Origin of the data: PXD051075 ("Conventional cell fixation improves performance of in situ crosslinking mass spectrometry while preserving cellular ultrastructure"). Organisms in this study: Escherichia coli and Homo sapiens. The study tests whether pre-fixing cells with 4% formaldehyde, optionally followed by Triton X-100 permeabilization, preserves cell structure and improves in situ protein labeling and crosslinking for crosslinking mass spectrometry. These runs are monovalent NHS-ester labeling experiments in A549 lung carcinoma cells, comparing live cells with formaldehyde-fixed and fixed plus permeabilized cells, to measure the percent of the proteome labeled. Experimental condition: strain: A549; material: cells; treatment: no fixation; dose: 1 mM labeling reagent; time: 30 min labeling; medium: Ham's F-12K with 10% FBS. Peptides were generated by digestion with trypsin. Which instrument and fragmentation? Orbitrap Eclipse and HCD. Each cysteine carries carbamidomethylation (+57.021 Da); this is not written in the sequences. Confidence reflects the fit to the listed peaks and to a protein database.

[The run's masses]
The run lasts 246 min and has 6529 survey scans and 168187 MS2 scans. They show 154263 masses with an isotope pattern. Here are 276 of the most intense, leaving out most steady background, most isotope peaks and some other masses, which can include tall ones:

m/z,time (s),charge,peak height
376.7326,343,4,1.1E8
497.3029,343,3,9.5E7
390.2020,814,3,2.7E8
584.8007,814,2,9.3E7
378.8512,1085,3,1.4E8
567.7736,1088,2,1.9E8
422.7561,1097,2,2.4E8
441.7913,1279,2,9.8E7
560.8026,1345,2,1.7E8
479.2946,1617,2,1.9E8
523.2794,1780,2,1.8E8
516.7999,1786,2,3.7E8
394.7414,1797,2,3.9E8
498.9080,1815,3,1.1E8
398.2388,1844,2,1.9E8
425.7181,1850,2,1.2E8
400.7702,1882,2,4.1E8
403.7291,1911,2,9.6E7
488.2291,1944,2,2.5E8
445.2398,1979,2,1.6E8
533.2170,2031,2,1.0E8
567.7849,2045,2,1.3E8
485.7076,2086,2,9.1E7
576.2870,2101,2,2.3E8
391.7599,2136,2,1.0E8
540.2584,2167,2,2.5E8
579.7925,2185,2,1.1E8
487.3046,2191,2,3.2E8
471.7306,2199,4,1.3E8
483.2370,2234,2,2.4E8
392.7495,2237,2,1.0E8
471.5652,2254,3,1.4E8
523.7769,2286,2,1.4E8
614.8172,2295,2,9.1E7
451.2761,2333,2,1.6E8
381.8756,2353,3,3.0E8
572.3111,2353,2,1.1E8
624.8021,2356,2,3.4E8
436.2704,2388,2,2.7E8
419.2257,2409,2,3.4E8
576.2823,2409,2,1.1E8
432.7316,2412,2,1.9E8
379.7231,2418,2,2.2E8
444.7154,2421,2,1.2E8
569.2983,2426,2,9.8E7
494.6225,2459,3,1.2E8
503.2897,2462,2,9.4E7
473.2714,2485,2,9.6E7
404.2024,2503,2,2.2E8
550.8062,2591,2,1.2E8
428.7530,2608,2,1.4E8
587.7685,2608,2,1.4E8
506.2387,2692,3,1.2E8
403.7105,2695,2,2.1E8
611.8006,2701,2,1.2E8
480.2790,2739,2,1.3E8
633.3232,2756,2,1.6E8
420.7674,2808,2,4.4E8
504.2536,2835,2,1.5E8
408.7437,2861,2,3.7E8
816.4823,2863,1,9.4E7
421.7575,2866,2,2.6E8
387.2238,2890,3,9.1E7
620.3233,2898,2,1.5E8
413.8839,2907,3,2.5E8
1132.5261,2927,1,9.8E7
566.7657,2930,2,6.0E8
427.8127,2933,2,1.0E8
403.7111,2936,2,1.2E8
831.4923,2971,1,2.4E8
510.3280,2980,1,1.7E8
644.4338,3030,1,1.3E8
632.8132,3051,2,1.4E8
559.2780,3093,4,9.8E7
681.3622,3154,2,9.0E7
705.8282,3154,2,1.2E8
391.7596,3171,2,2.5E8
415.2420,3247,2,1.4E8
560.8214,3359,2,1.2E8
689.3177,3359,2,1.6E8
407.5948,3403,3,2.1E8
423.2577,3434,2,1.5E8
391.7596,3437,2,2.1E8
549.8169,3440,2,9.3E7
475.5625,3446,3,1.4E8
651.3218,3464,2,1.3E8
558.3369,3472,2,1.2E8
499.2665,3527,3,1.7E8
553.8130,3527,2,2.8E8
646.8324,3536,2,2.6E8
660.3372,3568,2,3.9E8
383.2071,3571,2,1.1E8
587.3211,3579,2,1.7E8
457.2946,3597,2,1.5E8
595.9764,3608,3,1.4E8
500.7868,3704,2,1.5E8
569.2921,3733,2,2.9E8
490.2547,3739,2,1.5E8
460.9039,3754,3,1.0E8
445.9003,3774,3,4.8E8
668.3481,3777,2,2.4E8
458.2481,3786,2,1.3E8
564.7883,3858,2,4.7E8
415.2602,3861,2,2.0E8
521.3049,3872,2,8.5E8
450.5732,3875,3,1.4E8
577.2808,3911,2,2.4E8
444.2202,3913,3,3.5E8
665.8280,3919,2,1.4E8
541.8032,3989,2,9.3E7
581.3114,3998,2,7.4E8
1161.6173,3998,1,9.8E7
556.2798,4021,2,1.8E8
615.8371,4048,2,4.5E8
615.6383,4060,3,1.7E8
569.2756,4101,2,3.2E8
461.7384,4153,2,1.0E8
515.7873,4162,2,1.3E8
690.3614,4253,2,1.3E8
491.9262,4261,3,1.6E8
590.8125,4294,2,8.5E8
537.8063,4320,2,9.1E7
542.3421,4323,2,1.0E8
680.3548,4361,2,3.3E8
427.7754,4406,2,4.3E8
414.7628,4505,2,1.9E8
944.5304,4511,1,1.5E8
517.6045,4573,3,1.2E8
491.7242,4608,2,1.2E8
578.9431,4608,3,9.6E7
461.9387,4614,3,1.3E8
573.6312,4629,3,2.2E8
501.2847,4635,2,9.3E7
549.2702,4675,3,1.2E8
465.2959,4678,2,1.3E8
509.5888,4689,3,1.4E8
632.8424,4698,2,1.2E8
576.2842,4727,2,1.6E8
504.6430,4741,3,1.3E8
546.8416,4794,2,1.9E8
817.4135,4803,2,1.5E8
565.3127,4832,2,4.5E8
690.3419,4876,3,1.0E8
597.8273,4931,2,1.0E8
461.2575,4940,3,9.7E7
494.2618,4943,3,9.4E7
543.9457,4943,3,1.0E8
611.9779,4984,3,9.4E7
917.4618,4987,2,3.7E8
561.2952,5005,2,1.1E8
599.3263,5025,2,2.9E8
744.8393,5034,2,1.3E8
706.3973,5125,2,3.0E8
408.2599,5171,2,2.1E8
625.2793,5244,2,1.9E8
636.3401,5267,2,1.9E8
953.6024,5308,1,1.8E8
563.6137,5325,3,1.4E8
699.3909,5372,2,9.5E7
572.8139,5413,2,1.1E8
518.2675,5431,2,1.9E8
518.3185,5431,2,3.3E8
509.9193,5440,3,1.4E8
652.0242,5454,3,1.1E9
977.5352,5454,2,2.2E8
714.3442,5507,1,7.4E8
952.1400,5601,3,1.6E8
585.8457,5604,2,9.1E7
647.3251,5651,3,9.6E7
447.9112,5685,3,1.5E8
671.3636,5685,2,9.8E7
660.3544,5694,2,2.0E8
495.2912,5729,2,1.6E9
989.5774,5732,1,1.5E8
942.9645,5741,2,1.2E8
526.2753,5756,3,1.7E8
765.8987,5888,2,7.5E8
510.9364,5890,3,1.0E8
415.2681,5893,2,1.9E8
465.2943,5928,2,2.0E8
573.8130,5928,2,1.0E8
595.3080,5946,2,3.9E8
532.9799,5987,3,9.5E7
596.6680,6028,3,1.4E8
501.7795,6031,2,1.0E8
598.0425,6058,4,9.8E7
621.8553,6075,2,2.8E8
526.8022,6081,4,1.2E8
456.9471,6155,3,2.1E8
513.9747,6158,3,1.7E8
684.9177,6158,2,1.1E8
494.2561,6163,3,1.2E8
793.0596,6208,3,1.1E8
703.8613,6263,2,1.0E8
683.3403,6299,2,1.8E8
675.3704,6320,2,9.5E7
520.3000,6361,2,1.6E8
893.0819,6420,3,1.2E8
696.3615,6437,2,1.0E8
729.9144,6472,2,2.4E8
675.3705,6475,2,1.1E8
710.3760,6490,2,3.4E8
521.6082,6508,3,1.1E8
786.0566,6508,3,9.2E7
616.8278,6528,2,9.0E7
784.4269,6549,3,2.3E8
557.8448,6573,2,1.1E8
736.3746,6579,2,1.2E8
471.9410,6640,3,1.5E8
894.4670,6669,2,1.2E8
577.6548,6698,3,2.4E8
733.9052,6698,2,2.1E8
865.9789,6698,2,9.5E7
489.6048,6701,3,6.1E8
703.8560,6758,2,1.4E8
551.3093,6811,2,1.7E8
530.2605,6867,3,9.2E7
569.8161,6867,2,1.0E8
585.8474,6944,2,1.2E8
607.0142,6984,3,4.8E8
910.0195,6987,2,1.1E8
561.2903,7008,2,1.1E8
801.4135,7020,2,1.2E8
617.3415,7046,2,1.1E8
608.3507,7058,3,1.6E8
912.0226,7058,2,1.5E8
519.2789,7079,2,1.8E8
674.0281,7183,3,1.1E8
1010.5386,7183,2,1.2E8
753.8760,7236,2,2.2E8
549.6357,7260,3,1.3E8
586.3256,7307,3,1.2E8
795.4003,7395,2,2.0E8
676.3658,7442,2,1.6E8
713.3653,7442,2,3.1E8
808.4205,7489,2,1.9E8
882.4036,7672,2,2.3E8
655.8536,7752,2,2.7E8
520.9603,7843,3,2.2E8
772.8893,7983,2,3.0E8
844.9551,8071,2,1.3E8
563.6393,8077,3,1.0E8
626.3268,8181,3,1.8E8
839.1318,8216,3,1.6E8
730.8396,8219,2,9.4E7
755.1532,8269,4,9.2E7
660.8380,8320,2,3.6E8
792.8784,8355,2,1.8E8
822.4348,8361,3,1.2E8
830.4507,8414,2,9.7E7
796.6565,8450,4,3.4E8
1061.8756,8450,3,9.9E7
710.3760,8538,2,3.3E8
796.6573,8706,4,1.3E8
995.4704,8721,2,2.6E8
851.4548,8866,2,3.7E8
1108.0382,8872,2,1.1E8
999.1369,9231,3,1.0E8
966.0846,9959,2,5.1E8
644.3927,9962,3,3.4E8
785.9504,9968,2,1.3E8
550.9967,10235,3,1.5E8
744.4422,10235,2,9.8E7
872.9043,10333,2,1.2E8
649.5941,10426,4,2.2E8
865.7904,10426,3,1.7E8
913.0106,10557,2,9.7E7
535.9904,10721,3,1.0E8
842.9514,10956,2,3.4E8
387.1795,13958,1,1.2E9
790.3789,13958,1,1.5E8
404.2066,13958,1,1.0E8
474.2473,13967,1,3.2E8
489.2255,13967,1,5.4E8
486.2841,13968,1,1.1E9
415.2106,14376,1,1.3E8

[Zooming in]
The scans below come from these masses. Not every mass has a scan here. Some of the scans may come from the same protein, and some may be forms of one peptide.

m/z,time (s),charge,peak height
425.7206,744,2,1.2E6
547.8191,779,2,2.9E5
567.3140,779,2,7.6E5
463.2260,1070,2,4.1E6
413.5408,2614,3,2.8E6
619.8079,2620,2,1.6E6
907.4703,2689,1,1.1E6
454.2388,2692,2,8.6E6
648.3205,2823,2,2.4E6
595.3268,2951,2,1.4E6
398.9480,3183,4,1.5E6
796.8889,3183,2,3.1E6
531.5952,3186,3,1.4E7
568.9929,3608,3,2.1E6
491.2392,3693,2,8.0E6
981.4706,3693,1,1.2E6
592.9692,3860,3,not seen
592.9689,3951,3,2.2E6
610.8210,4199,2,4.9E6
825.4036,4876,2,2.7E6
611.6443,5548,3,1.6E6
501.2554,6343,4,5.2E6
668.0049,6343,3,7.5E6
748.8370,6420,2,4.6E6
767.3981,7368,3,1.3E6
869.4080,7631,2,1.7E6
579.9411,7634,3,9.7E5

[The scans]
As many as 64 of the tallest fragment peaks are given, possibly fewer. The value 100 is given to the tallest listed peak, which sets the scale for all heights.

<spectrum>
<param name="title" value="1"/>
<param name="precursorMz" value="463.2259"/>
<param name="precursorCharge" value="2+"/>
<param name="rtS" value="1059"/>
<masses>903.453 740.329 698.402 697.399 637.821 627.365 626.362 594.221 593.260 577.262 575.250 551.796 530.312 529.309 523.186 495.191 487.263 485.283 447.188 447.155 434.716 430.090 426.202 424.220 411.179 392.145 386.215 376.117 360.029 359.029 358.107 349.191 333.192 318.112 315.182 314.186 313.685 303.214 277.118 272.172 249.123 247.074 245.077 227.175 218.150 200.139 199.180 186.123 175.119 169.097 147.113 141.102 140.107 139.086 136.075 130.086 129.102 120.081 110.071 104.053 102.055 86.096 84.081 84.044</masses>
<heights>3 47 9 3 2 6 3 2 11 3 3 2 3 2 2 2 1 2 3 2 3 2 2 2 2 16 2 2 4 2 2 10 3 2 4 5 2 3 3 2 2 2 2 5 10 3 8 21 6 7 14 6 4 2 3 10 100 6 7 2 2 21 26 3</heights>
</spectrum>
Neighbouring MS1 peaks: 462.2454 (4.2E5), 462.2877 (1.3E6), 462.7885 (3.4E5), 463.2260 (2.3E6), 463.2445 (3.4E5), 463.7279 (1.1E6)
Best candidate: GKFEDMAK
P(correct): 0.99
Fragment matches: 84.044 is imm(E-H2O), 84.081 is imm(K-NH3), 102.055 is imm(E), 104.053 is imm(M), 120.081 is imm(F), 129.102 is y1-H2O, 130.086 is y1-NH3, 147.113 is y1, 169.097 is b2-NH3, 186.123 is b2, 200.139 is y2-H2O, 218.150 is y2, 315.182 is b3-H2O, 318.112 is internal DMA, 333.192 is b3, 349.191 is y3, 358.107 is internal EDM-H2O, 376.117 is internal EDM, 392.145 is internal FED, 426.202 is y7-NH3 2+, 434.716 is y7 2+, 447.155 is internal EDMA, 447.188 is y4-NH3, 523.186 is internal FEDM, 575.250 is y5-H2O, 577.262 is b5, 593.260 is y5, 740.329 is y6

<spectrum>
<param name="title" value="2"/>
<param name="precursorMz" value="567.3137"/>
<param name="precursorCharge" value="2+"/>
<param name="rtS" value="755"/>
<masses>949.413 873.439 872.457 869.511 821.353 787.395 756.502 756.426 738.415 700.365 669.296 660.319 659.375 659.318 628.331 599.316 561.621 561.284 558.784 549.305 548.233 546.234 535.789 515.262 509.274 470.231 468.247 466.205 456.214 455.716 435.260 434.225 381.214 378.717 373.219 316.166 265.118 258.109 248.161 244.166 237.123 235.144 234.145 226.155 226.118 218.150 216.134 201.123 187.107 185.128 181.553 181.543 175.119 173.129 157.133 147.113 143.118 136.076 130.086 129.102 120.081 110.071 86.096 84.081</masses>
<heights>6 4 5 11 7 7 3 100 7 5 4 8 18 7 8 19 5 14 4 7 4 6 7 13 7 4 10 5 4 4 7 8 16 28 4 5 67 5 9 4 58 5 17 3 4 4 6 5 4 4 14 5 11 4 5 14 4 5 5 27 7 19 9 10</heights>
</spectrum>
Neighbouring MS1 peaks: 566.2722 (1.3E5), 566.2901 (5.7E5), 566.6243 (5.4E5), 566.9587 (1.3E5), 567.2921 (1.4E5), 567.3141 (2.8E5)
Best candidate: TYIPPKGETK
P(correct): 0.99
Fragment matches: 84.081 is imm(K-NH3), 86.096 is imm(L/I), 129.102 is y1-H2O, 130.086 is y1-NH3, 136.076 is imm(Y), 147.113 is y1, 226.155 is internal PK, 237.123 is a2, 248.161 is y2, 265.118 is b2, 378.717 is y7 2+, 434.225 is y4, 435.260 is y8 2+, 509.274 is internal PPKGE, 659.375 is y6, 738.415 is y7-H2O, 756.426 is y7, 869.511 is y8

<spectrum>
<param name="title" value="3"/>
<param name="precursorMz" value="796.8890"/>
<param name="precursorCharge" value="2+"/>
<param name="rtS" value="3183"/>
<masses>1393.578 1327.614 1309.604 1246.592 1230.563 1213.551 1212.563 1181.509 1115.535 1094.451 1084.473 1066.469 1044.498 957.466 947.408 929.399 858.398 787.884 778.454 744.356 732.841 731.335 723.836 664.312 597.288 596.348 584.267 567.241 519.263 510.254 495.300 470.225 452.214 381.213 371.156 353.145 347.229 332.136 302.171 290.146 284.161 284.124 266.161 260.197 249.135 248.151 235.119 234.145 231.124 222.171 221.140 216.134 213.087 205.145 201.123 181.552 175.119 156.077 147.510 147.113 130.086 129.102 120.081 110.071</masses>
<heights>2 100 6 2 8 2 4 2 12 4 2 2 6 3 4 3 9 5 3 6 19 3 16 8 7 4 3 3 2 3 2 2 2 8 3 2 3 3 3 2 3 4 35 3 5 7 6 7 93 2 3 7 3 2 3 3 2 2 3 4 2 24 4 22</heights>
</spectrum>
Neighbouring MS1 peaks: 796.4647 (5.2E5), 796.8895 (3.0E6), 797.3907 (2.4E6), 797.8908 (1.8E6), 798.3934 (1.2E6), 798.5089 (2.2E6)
Best candidate: KHPDASVNFSEFSK
P(correct): 0.99
Fragment matches: 110.071 is imm(H), 120.081 is imm(F), 129.102 is y1-H2O, 130.086 is y1-NH3, 147.113 is y1, 213.087 is internal PD, 216.134 is y2-H2O, 234.145 is y2, 235.119 is internal HP, 248.151 is b2-H2O, 249.135 is b2-NH3, 266.161 is b2, 284.124 is internal PDA, 371.156 is internal PDAS, 381.213 is y3, 470.225 is internal PDASV, 510.254 is y4, 584.267 is internal PDASVN, 597.288 is y5, 664.312 is y12 2+, 723.836 is b13 2+, 732.841 is y13 2+, 744.356 is y6, 787.884 is precursor-H2O 2+, 858.398 is y7, 957.466 is y8, 1044.498 is y9, 1115.535 is y10, 1212.563 is b11, 1230.563 is y11, 1309.604 is y12-H2O, 1327.614 is y12

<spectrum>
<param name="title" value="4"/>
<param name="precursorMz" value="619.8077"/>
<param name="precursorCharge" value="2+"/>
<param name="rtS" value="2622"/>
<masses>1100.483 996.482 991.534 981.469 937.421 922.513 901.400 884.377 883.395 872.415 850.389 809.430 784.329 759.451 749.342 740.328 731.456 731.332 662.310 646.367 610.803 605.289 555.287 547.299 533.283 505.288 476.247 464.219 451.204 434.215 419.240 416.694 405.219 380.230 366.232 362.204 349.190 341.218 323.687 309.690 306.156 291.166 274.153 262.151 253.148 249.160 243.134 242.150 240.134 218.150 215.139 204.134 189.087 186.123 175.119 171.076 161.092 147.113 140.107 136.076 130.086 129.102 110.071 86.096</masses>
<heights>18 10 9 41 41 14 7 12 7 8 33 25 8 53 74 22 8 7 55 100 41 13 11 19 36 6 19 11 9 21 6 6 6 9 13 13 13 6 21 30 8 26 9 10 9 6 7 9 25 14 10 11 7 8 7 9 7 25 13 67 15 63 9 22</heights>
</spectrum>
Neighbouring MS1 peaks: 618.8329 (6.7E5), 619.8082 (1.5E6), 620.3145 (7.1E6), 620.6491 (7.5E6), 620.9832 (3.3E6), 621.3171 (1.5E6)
Compared with scan 1, the neutral mass is about 313.16 Da heavier. Recurring here: that scan's y1, y2, y3 and y6.
Best candidate: EKGK[Propionyl]FEDMAK
P(correct): 0.90
Fragment matches: 129.102 is y1-H2O, 130.086 is y1-NH3, 147.113 is y1, 218.150 is y2, 240.134 is b2-H2O, 349.190 is y3, 464.219 is y4, 555.287 is y9 2+, 610.803 is precursor-H2O 2+, 740.328 is y6, 872.415 is b7-H2O, 981.469 is y8

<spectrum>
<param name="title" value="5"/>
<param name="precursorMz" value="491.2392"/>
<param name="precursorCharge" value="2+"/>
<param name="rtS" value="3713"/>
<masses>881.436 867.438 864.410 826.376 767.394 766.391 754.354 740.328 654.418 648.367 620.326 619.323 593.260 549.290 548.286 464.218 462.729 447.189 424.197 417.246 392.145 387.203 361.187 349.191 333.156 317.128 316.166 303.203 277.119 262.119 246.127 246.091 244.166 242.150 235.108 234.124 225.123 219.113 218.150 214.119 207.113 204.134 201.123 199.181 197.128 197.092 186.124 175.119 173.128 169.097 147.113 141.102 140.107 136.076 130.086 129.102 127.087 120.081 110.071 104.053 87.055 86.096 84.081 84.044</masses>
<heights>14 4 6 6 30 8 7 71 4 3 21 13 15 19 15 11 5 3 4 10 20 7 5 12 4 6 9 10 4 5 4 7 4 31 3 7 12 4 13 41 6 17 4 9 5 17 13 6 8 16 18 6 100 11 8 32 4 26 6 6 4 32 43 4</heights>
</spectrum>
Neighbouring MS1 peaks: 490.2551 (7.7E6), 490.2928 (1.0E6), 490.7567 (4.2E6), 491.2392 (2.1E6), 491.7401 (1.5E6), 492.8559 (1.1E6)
Relative to scan 1, the neutral mass is about 56.03 Da heavier. The peaks in common include that scan's y1, y2, y3, y5 and y6. Moved by the same mass, divided by the ion's charge: scan 1's b2 to 242.150, y7 2+ to 462.729.
Best candidate: GK[Propionyl]FEDMAK
P(correct): 0.90
Fragment matches: 84.044 is imm(E-H2O), 84.081 is imm(K-NH3), 104.053 is imm(M), 120.081 is imm(F), 129.102 is y1-H2O, 130.086 is y1-NH3, 147.113 is y1, 201.123 is y2-NH3, 218.150 is y2, 225.123 is b2-NH3, 242.150 is b2, 349.191 is y3, 392.145 is internal FED, 447.189 is y4-NH3, 462.729 is y7 2+, 464.218 is y4, 593.260 is y5, 740.328 is y6

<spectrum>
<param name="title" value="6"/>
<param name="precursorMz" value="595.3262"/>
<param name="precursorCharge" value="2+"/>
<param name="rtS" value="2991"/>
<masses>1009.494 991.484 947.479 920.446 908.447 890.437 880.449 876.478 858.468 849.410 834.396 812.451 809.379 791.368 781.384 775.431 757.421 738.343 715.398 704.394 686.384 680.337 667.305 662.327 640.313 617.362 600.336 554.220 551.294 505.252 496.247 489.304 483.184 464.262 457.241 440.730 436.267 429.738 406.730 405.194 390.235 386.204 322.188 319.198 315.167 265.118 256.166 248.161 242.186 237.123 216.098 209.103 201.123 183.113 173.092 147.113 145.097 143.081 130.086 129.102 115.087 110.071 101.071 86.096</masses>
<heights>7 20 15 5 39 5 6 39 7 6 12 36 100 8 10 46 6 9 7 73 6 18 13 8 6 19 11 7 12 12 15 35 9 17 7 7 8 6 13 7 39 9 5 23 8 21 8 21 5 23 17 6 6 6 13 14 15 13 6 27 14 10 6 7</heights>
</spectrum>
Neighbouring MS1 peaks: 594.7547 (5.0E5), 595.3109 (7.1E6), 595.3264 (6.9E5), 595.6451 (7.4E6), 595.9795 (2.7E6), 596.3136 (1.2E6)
Compared with scan 2, the neutral mass is about 56.02 Da heavier. Recurring here: that scan's b2, y1 and y2. Shifted by that mass, divided by the ion's charge: that scan's y6 to 715.398, y7 to 812.451, y7 2+ to 406.730.
Best candidate: TYIPPK[Propionyl]GETK
P(correct): 0.90
Fragment matches: 86.096 is imm(L/I), 129.102 is y1-H2O, 130.086 is y1-NH3, 147.113 is y1, 237.123 is a2, 248.161 is y2, 265.118 is b2, 406.730 is y7 2+, 457.241 is b4-H2O, 600.336 is y5-H2O, 715.398 is y6, 812.451 is y7

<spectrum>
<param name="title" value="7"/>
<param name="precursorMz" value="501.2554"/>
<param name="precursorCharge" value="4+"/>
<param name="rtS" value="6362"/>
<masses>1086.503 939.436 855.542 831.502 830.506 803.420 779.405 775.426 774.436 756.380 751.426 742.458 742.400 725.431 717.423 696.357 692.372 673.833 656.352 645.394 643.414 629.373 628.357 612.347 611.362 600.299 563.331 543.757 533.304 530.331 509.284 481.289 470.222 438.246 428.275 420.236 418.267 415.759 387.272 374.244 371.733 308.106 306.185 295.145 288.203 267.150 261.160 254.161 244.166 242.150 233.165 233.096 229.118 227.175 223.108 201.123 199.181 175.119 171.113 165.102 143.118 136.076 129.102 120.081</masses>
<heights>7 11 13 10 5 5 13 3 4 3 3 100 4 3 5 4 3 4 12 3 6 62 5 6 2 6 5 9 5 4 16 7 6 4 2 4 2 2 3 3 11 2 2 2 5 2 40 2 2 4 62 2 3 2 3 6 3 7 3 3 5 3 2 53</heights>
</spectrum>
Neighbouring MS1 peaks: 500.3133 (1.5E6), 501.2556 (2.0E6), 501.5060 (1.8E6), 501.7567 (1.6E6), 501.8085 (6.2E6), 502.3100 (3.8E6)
Best candidate: RPPSAFFLFCSEYRPK
P(correct): 0.99
Fragment matches: 120.081 is imm(F), 129.102 is y1-H2O, 136.076 is imm(Y), 244.166 is y2, 254.161 is b2, 420.236 is b4-H2O, 438.246 is b4, 470.222 is y7 2+, 481.289 is a5, 509.284 is b5, 543.757 is y8 2+, 563.331 is y4, 600.299 is y9 2+, 628.357 is a6, 656.352 is b6, 673.833 is y10 2+, 692.372 is y5, 775.426 is a7, 779.405 is y6, 803.420 is b7, 939.436 is y7, 1086.503 is y8
Likely co-fragmented peptide: FLIQNVLR [z=2] - 175.119 is y1, 261.160 is b2, 288.203 is y2, 374.244 is b3, 387.272 is y3, 629.373 is y5, 742.458 is y6, 855.542 is y7

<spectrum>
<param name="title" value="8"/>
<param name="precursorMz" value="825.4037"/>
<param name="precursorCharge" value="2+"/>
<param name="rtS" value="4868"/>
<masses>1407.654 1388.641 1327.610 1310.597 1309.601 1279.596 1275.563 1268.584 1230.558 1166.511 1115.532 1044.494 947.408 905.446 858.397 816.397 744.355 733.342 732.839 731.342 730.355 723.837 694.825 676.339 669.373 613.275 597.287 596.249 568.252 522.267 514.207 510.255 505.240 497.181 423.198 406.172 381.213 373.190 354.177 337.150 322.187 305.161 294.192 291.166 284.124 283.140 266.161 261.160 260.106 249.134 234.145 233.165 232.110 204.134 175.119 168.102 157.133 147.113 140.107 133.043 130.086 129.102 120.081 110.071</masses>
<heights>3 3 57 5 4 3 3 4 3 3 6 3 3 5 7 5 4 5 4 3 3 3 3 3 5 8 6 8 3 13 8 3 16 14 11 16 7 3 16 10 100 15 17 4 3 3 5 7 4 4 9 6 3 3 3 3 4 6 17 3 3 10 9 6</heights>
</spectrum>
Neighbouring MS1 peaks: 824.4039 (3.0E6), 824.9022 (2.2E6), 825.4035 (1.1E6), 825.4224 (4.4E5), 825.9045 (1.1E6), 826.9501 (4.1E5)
Best candidate: K[Propionyl]HPDASVNFSEFSK picked at isotope +1
P(correct): 0.75
Fragment matches: 110.071 is imm(H), 120.081 is imm(F), 129.102 is y1-H2O, 130.086 is y1-NH3, 147.113 is y1, 157.133 is a1, 234.145 is y2, 284.124 is internal PDA, 294.192 is a2, 305.161 is b2-NH3, 322.187 is b2, 381.213 is y3, 510.255 is y4, 597.287 is y5, 723.837 is y13-H2O 2+, 732.839 is y13 2+, 733.342 is y13 2+ isotope, 744.355 is y6, 858.397 is y7, 905.446 is b8, 1044.494 is y9, 1115.532 is y10, 1230.558 is y11, 1268.584 is b11, 1309.601 is y12-H2O, 1310.597 is y12-NH3, 1327.610 is y12

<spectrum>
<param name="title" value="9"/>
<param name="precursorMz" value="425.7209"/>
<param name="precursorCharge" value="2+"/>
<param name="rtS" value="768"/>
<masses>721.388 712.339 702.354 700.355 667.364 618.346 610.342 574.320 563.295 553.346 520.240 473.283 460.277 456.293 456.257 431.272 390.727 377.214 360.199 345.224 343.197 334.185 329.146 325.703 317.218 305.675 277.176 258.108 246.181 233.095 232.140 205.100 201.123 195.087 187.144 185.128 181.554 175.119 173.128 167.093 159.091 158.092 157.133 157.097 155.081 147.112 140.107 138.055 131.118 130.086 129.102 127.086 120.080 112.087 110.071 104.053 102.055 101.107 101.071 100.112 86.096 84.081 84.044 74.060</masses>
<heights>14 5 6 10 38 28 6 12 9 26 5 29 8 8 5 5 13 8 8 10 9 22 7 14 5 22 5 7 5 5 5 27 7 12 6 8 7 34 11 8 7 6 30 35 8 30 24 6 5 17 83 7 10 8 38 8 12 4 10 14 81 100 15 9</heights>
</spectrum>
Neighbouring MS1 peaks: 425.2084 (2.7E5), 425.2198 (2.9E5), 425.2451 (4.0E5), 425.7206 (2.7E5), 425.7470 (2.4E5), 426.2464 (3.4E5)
Best candidate: none found

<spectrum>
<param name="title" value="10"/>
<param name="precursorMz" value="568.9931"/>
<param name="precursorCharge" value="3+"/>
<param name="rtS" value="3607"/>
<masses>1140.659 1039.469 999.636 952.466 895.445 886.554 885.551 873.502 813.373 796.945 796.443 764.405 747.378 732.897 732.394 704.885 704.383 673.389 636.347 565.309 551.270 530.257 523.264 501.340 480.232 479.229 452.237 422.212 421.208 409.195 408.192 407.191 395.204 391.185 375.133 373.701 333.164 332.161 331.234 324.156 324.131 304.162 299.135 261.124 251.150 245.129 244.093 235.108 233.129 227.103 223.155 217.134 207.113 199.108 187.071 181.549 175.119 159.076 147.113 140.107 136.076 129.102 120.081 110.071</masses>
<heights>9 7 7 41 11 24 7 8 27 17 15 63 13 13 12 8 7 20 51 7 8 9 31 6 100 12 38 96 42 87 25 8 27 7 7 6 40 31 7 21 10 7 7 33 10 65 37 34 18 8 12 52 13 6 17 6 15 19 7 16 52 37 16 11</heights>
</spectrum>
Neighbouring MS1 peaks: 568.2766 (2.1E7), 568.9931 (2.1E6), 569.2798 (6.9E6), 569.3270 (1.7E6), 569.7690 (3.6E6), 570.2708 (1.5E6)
Best candidate: IKGEHPGLSIGDVAK[Propionyl]K
P(correct): 0.40
Fragment matches: 110.071 is imm(H), 129.102 is y1-H2O, 147.113 is y1, 331.234 is y2, 501.340 is y4, 565.309 is b5, 673.389 is y6, 732.394 is y14 2+, 732.897 is y14 2+ isotope, 796.443 is y15 2+, 796.945 is y15 2+ isotope, 873.502 is y8, 1140.659 is y11

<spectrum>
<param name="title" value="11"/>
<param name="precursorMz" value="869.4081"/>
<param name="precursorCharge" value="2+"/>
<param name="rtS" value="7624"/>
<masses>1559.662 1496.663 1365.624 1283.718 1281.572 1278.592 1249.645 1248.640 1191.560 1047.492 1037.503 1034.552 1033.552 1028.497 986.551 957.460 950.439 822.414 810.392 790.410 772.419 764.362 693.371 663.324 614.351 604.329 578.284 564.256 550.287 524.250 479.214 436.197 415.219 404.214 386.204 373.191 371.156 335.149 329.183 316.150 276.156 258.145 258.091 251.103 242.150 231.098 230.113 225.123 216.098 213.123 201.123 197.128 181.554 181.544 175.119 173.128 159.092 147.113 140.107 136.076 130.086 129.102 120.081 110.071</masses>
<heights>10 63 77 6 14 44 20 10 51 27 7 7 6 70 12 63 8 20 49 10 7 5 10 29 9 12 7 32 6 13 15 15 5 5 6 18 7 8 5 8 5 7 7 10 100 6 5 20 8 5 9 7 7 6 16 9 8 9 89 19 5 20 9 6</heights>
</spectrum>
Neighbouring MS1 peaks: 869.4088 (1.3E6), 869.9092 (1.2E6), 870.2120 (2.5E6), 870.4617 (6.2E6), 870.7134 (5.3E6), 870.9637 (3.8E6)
Best candidate: GK[Propionyl]MSSYAFFVQTCR
P(correct): 0.90
Fragment matches: 120.081 is imm(F), 136.076 is imm(Y), 175.119 is y1, 225.123 is b2-NH3, 230.113 is internal QT, 242.150 is b2, 251.103 is internal SY, 329.183 is internal VQT, 335.149 is y2, 373.191 is b3, 436.197 is y3, 564.256 is y4, 663.324 is y5, 810.392 is y6, 957.460 is y7, 1028.497 is y8, 1191.560 is y9, 1278.592 is y10, 1365.624 is y11, 1496.663 is y12

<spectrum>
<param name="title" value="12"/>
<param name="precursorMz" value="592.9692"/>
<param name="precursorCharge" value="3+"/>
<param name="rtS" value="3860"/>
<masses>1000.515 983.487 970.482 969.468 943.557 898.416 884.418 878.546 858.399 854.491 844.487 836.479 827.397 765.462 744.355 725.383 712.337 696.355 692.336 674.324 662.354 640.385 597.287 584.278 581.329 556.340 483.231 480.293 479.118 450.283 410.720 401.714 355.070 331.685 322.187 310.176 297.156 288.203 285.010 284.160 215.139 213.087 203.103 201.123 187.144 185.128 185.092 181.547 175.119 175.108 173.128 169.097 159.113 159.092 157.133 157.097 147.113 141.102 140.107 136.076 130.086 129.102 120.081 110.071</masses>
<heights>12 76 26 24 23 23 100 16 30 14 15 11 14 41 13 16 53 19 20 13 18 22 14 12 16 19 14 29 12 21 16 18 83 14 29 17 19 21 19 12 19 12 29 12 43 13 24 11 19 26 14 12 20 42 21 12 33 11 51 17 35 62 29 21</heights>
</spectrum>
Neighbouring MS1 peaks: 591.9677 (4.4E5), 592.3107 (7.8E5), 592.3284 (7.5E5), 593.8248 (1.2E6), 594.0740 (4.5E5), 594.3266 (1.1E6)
Relative to scan 3, the neutral mass is about 184.12 Da heavier. Recurring here: that scan's y1, y5, y6 and y7. Moved by the same mass: that scan's b2 to 450.283 (b3 here).
Best candidate: K[Propionyl]KHPDASVNFSEFSK
P(correct): 0.85
Fragment matches: 110.071 is imm(H), 120.081 is imm(F), 129.102 is y1-H2O, 130.086 is y1-NH3, 147.113 is y1, 157.133 is a1, 331.685 is b5 2+, 401.714 is b7-H2O 2+, 410.720 is b7 2+, 450.283 is b3, 597.287 is y5, 744.355 is y6, 858.399 is y7

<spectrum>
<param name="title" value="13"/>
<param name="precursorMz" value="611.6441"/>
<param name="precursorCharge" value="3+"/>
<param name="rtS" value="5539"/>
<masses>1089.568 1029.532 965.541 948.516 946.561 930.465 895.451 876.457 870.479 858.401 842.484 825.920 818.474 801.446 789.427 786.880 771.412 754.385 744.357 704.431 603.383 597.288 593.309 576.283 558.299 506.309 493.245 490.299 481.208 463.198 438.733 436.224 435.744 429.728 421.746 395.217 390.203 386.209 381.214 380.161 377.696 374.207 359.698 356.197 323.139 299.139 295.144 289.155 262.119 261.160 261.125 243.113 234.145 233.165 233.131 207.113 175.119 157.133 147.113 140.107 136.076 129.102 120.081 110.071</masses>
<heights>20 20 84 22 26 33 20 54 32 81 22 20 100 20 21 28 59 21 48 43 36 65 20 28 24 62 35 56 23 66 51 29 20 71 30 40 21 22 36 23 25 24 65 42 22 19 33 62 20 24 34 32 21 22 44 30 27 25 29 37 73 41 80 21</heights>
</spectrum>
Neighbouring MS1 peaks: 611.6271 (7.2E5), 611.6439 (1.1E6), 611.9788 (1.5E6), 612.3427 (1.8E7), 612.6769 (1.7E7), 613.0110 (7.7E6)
Best candidate: [Propionyl]-KK[Propionyl]HPDASVNFSEFSK
P(correct): 0.45
Other contenders: K[Propionyl]K[Propionyl]HPDASVNFSEFSK, 0.40
Fragment matches, assuming the first: 110.071 is imm(H), 120.081 is imm(F), 129.102 is y1-H2O, 147.113 is y1, 157.133 is a1, 234.145 is y2, 359.698 is b5 2+, 381.214 is y3, 386.209 is b6-H2O 2+, 395.217 is b6 2+, 429.728 is b7-H2O 2+, 438.733 is b7 2+, 506.309 is b3, 597.288 is y5, 744.357 is y6, 771.412 is b6-H2O, 789.427 is b6, 858.401 is y7, 876.457 is b7, 1089.568 is b9

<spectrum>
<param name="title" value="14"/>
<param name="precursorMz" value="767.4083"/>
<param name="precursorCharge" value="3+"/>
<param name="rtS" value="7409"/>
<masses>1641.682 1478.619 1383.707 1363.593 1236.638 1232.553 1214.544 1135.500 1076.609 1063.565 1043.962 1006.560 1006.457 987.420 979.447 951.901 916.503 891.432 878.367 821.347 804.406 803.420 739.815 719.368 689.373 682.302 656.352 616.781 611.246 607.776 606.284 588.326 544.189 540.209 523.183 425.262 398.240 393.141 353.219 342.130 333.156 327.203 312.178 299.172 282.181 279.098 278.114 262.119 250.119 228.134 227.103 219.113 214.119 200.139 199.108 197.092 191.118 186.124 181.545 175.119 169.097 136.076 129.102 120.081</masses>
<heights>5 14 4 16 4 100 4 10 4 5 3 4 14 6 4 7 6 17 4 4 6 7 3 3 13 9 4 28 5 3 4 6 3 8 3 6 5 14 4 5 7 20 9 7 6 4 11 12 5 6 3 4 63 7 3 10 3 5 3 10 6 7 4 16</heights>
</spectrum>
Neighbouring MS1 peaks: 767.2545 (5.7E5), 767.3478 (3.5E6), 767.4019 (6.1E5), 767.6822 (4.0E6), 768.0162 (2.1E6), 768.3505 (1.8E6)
Best candidate: RPPSAFFLFCSEYRPK[Propionyl]IK picked at isotope +1
P(correct): 0.40
Fragment matches: 120.081 is imm(F), 129.102 is y1-H2O, 136.076 is imm(Y), 656.352 is b6, 803.420 is b7, 916.503 is b8, 1063.565 is b9, 1076.609 is y8, 1236.638 is y9, 1383.707 is y10

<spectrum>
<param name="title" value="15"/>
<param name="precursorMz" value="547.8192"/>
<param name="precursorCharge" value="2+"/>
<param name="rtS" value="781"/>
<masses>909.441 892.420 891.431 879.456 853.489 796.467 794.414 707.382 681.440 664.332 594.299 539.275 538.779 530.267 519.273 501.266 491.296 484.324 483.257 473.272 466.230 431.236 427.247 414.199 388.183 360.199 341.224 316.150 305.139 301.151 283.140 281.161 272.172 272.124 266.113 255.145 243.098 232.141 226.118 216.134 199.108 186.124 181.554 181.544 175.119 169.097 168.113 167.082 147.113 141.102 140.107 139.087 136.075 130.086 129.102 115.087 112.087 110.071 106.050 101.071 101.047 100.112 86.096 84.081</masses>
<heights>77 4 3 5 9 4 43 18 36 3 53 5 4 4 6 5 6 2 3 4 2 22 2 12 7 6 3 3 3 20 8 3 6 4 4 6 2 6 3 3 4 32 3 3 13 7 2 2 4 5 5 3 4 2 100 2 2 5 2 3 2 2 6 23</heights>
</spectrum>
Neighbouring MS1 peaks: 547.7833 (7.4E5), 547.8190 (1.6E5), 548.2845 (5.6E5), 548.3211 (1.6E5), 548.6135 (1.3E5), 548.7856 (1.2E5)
Best candidate: GK[Propionyl]GDPK[Propionyl]KPR
P(correct): 0.15
Other contenders: GK[Propionyl]GDPKK[Propionyl]PR, 0.10
Fragment matches, assuming the first: 84.081 is imm(K-NH3), 112.087 is imm(R-NH3), 175.119 is y1, 255.145 is y2-NH3, 272.172 is y2, 281.161 is b3-H2O, 341.224 is y5 2+, 414.199 is b4, 427.247 is y7 2+, 681.440 is y5, 796.467 is y6, 853.489 is y7

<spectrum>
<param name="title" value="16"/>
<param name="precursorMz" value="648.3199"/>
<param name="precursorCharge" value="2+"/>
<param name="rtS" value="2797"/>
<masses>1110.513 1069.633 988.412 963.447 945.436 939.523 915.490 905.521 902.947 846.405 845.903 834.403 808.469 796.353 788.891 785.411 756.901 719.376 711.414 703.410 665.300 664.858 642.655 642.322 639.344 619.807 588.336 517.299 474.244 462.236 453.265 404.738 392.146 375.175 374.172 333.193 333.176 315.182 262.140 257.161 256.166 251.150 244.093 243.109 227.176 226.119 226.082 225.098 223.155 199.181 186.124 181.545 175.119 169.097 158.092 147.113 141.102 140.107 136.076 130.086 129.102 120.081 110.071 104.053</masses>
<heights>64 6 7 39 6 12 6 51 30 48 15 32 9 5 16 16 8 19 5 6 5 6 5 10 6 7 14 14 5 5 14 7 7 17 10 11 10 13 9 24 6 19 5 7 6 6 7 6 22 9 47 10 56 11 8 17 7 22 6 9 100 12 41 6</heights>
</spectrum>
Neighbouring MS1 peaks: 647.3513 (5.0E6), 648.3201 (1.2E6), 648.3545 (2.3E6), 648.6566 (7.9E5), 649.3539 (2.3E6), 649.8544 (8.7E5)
Compared with scan 1, this peptide measures about 370.19 Da heavier. The peaks in common include that scan's b2, b3 and y1. Shifted by that mass, divided by the ion's charge: that scan's y2 to 588.336 (y5 here), y3 to 719.376 (y6 here), y6 to 1110.513 (y9 here), y7 2+ to 619.807 (y10 2+ here).
Best candidate: GKFEDMAK[Propionyl]ADK
P(correct): 0.90
Fragment matches: 104.053 is imm(M), 120.081 is imm(F), 129.102 is y1-H2O, 130.086 is y1-NH3, 147.113 is y1, 169.097 is b2-NH3, 186.124 is b2, 262.140 is y2, 315.182 is b3-H2O, 333.176 is y3, 333.193 is b3, 392.146 is internal FED, 462.236 is b4, 517.299 is y4, 588.336 is y5, 619.807 is y10 2+, 719.376 is y6, 834.403 is y7, 1110.513 is y9

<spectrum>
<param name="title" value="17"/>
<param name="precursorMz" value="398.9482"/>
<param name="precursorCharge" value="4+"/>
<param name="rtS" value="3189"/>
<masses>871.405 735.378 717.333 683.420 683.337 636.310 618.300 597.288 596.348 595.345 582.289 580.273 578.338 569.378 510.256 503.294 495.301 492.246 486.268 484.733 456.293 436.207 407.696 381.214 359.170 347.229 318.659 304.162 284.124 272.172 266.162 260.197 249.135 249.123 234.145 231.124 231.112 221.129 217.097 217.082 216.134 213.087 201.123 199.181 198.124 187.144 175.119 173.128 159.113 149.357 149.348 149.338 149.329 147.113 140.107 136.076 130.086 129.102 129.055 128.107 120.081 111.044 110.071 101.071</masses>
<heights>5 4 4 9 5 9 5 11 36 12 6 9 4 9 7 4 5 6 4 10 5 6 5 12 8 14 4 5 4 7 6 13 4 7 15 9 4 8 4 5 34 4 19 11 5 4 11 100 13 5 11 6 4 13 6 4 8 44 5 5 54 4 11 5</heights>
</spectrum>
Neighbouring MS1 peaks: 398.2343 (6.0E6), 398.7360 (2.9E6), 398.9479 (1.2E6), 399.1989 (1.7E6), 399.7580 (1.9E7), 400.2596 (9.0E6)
The same neutral mass as scan 3, at another charge and at about the same time. Recurring here: that scan's b2, y1, y2, y3, y4 and y5.
Best candidate: KHPDASVNFSEFSK
P(correct): 0.99
Fragment matches: 110.071 is imm(H), 120.081 is imm(F), 129.102 is y1-H2O, 130.086 is y1-NH3, 147.113 is y1, 216.134 is y2-H2O, 231.112 is b4-NH3 2+, 234.145 is y2, 249.135 is b2-NH3, 266.162 is b2, 284.124 is internal PDA, 318.659 is b6 2+, 381.214 is y3, 492.246 is y4-H2O, 510.256 is y4, 597.288 is y5, 618.300 is b6-H2O, 636.310 is b6, 735.378 is b7

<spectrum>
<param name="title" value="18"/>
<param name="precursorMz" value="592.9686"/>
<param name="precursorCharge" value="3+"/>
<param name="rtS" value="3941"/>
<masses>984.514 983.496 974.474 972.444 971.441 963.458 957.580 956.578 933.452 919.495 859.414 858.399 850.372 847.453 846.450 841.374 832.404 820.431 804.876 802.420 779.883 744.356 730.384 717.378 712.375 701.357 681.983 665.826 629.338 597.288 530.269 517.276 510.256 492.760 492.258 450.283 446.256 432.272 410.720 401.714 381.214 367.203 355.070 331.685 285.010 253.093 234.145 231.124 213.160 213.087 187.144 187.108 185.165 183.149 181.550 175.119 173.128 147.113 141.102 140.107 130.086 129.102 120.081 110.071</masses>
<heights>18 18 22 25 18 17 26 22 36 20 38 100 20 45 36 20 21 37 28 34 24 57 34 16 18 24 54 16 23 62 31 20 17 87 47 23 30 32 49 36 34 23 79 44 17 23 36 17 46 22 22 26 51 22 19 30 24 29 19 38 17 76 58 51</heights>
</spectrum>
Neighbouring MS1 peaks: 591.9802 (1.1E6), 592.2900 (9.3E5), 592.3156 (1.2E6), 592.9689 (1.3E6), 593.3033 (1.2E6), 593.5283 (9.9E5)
The same precursor as scan 12. The peaks in common include that scan's b3, b5 2+, b7 2+, y1, y5, y6 and y7.
Best candidate: K[Propionyl]KHPDASVNFSEFSK
P(correct): 0.60
Other contenders: KK[Propionyl]HPDASVNFSEFSK, 0.25
Fragment matches, assuming the first: 110.071 is imm(H), 120.081 is imm(F), 129.102 is y1-H2O, 130.086 is y1-NH3, 147.113 is y1, 234.145 is y2, 331.685 is b5 2+, 367.203 is b6 2+, 381.214 is y3, 401.714 is b7-H2O 2+, 410.720 is b7 2+, 432.272 is b3-H2O, 450.283 is b3, 510.256 is y4, 517.276 is b9 2+, 597.288 is y5, 744.356 is y6, 802.420 is b7-H2O, 820.431 is b7, 841.374 is y7-NH3, 858.399 is y7, 919.495 is b8

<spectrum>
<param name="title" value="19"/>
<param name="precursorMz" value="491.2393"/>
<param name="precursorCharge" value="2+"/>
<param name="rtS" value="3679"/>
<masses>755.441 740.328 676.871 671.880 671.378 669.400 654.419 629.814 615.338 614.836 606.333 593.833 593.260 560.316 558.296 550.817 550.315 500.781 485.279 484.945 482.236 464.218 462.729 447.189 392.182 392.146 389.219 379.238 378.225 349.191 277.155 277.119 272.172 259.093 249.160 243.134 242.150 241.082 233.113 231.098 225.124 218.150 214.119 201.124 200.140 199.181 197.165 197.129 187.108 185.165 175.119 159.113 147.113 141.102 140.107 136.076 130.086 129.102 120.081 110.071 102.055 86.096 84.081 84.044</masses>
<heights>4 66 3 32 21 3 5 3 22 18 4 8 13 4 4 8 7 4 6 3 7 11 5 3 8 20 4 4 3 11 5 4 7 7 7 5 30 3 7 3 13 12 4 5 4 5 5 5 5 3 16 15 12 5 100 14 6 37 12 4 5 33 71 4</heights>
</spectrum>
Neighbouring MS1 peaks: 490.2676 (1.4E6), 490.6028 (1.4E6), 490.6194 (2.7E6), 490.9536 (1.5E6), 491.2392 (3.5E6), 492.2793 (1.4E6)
The same precursor as scan 5. Shared peaks include that scan's b2, y1, y2, y3, y4, y5, y6 and y7 2+.
Best candidate: GK[Propionyl]FEDMAK
P(correct): 0.90
Fragment matches: 84.044 is imm(E-H2O), 84.081 is imm(K-NH3), 102.055 is imm(E), 120.081 is imm(F), 129.102 is y1-H2O, 130.086 is y1-NH3, 147.113 is y1, 200.140 is y2-H2O, 201.124 is y2-NH3, 218.150 is y2, 225.124 is b2-NH3, 242.150 is b2, 349.191 is y3, 389.219 is b3, 392.146 is internal FED, 447.189 is y4-NH3, 462.729 is y7 2+, 464.218 is y4, 482.236 is precursor-H2O 2+, 593.260 is y5, 740.328 is y6

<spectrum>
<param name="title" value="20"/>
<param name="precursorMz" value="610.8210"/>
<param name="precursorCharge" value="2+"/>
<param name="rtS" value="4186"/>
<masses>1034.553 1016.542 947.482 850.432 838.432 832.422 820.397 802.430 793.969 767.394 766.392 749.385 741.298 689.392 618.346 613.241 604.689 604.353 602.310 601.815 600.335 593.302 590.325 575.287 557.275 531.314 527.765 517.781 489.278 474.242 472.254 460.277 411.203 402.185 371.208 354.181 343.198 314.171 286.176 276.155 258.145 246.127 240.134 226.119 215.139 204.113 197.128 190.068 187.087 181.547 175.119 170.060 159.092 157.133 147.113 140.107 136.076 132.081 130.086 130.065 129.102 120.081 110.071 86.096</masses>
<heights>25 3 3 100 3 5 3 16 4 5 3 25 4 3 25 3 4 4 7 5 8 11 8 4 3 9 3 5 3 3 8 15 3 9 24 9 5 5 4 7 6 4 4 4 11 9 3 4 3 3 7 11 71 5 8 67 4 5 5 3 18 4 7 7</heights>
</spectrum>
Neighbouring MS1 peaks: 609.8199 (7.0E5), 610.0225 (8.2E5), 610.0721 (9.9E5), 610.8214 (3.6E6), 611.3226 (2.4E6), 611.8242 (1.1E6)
Best candidate: WK[Propionyl]TMSAK[Propionyl]EK
P(correct): 0.90
Fragment matches: 129.102 is y1-H2O, 130.086 is y1-NH3, 147.113 is y1, 159.092 is imm(W), 258.145 is y2-H2O, 276.155 is y2, 286.176 is internal K[Propionyl]T, 314.171 is internal K[Propionyl]E, 343.198 is internal SAK[Propionyl], 354.181 is b2-NH3, 371.208 is b2, 460.277 is y3, 472.254 is b3, 517.781 is y8 2+, 531.314 is y4, 600.335 is y5-H2O, 601.815 is precursor-H2O 2+, 602.310 is precursor-NH3 2+, 618.346 is y5, 749.385 is y6, 832.422 is y7-H2O, 850.432 is y7, 1016.542 is y8-H2O, 1034.553 is y8

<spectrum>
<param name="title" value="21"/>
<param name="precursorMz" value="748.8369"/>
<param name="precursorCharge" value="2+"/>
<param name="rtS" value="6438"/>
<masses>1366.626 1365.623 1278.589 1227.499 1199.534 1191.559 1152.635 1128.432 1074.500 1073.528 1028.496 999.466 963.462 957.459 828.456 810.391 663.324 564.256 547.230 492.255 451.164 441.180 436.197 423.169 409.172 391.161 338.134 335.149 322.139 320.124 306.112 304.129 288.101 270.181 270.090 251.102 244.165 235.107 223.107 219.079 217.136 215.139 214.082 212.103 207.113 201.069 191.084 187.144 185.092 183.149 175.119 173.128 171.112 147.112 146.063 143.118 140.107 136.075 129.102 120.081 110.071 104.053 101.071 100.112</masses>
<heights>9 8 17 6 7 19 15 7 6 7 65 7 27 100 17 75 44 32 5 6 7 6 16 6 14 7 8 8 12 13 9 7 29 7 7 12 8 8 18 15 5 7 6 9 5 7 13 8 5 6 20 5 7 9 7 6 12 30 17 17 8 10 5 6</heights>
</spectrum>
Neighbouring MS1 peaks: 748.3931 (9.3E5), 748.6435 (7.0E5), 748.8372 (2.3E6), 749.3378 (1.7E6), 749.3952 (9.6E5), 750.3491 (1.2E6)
Relative to scan 11, the neutral mass is about 241.14 Da lighter. Shared peaks include that scan's y4, y5, y6, y7, y8, y9, y10 and y11.
Best candidate: MSSYAFFVQTCR
P(correct): 0.99
Fragment matches: 101.071 is imm(Q), 104.053 is imm(M), 120.081 is imm(F), 136.075 is imm(Y), 175.119 is y1, 191.084 is a2, 201.069 is b2-H2O, 207.113 is internal YA-CO, 219.079 is b2, 223.107 is internal SY-CO, 235.107 is internal YA, 251.102 is internal SY, 288.101 is b3-H2O, 304.129 is internal SYA-H2O, 306.112 is b3, 320.124 is internal SSY-H2O, 322.139 is internal SYA, 335.149 is y2, 338.134 is internal SSY, 409.172 is internal SSYA, 436.197 is y3, 451.164 is b4-H2O, 547.230 is y4-NH3, 564.256 is y4, 663.324 is y5, 810.391 is y6, 957.459 is y7, 1028.496 is y8, 1191.559 is y9, 1278.589 is y10, 1365.623 is y11, 1366.626 is y11 isotope

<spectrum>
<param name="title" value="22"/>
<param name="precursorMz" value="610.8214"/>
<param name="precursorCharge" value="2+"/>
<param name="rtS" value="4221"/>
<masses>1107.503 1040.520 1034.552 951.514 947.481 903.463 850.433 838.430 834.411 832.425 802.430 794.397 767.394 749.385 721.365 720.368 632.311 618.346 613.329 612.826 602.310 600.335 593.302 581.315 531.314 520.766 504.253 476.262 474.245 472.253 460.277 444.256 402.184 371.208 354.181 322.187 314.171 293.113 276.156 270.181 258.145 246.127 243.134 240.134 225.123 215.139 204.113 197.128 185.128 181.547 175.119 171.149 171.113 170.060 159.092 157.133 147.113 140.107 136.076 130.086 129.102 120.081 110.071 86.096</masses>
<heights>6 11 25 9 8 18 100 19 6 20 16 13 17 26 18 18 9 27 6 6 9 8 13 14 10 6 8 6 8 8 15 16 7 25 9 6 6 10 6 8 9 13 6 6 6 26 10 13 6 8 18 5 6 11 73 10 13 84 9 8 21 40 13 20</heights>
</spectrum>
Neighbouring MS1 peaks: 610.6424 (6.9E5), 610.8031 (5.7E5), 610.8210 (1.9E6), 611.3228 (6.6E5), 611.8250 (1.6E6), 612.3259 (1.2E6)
Same precursor as scan 20. The peaks in common include that scan's y1, y2, y3, y4, y5, y6, y7 and y8.
Best candidate: WK[Propionyl]TMSAK[Propionyl]EK
P(correct): 0.90
Fragment matches: 129.102 is y1-H2O, 130.086 is y1-NH3, 147.113 is y1, 159.092 is imm(W), 258.145 is y2-H2O, 276.156 is y2, 314.171 is internal K[Propionyl]E, 354.181 is b2-NH3, 371.208 is b2, 444.256 is a3, 460.277 is y3, 472.253 is b3, 531.314 is y4, 600.335 is y5-H2O, 602.310 is precursor-NH3 2+, 618.346 is y5, 749.385 is y6, 832.425 is y7-H2O, 850.433 is y7, 1034.552 is y8

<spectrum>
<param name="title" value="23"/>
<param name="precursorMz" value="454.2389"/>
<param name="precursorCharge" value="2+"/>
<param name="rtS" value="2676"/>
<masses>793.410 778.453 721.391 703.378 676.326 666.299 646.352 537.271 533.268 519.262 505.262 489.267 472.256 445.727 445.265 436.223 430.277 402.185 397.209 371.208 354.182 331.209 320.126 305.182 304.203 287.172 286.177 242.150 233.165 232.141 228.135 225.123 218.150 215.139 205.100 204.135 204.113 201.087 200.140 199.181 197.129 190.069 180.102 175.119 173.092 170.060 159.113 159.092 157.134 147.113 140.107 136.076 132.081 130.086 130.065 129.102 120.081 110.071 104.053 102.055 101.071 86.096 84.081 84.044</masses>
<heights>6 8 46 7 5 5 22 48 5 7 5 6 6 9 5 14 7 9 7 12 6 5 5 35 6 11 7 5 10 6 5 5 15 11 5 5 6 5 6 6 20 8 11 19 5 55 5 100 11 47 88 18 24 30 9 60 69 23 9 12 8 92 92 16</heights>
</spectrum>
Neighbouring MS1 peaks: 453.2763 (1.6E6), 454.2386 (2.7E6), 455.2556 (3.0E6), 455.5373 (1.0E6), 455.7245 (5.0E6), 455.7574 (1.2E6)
Relative to scan 20, the neutral mass is about 313.16 Da lighter. The peaks in common include that scan's b2, b3 and y1. Moved by the same mass: scan 20's y4 to 218.150 (y2 here), y5 to 305.182 (y3 here), y6 to 436.223 (y4 here), y7 to 537.271 (y5 here), y8 to 721.391 (y6 here).
Best candidate: WK[Propionyl]TMSAK
P(correct): 0.90
Fragment matches: 84.081 is imm(K-NH3), 104.053 is imm(M), 129.102 is y1-H2O, 130.086 is y1-NH3, 147.113 is y1, 159.092 is imm(W), 200.140 is y2-H2O, 218.150 is y2, 287.172 is y3-H2O, 305.182 is y3, 320.126 is internal TMS, 354.182 is b2-NH3, 371.208 is b2, 436.223 is y4, 445.727 is precursor-NH3 2+, 472.256 is b3, 519.262 is y5-H2O, 537.271 is y5, 703.378 is y6-H2O, 721.391 is y6

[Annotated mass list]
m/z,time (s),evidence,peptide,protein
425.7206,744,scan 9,unknown,-
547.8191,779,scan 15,GK[Propionyl]GDPK[Propionyl]KPR (only a guess),"HMGB1 (or a close relative), if the peptide is right"
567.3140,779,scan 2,TYIPPKGETK,HMGB1 (or a close relative)
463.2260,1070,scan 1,GKFEDMAK,HMGB1 (or a close relative)
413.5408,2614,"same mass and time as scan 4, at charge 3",EKGK[Propionyl]FEDMAK,HMGB1 (or a close relative)
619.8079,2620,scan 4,EKGK[Propionyl]FEDMAK,HMGB1 (or a close relative)
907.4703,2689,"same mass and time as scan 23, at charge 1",WK[Propionyl]TMSAK,HMGB1 (or a close relative)
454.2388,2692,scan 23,WK[Propionyl]TMSAK,HMGB1 (or a close relative)
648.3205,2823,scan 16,GKFEDMAK[Propionyl]ADK,HMGB1 (or a close relative)
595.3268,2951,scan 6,TYIPPK[Propionyl]GETK,HMGB1 (or a close relative)
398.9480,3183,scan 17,KHPDASVNFSEFSK,HMGB1
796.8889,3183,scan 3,KHPDASVNFSEFSK,HMGB1
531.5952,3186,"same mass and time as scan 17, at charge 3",KHPDASVNFSEFSK,HMGB1
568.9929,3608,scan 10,IKGEHPGLSIGDVAK[Propionyl]K (only a guess),"HMGB1 (or a close relative), if the peptide is right"
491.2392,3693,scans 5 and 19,GK[Propionyl]FEDMAK,HMGB1 (or a close relative)
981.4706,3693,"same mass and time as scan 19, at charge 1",GK[Propionyl]FEDMAK,HMGB1 (or a close relative)
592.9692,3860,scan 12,K[Propionyl]KHPDASVNFSEFSK,HMGB1
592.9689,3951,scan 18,K[Propionyl]KHPDASVNFSEFSK (site uncertain),HMGB1
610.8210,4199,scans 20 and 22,WK[Propionyl]TMSAK[Propionyl]EK,HMGB1 (or a close relative)
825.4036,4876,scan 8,K[Propionyl]HPDASVNFSEFSK picked at isotope +1 (uncertain),"HMGB1, if the peptide is right"
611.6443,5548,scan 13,[Propionyl]-KK[Propionyl]HPDASVNFSEFSK (site uncertain),HMGB1
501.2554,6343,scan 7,RPPSAFFLFCSEYRPK,HMGB1
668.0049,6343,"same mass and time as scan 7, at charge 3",RPPSAFFLFCSEYRPK,HMGB1
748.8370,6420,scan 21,MSSYAFFVQTCR,HMGB1 (or a close relative)
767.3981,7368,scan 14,RPPSAFFLFCSEYRPK[Propionyl]IK picked at isotope +1 (only a guess),"HMGB1, if the peptide is right"
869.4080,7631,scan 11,GK[Propionyl]MSSYAFFVQTCR,HMGB1 (or a close relative)
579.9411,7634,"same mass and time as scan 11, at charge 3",GK[Propionyl]MSSYAFFVQTCR,HMGB1 (or a close relative)

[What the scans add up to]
- Scans 1, 2, 3, 4, 5, 6, 7, 11, 12, 13, 16, 17, 18, 19, 20, 21, 22 and 23: 11 peptides of High mobility group protein B1 (HMGB1, P09429). These scans cover residues 11-24, 29-43, 49-68, 77-86 and 97-112 of its 215 residues. 8 of the peptides could also come from a close relative. Scans 8, 10, 14 and 15 may belong here too.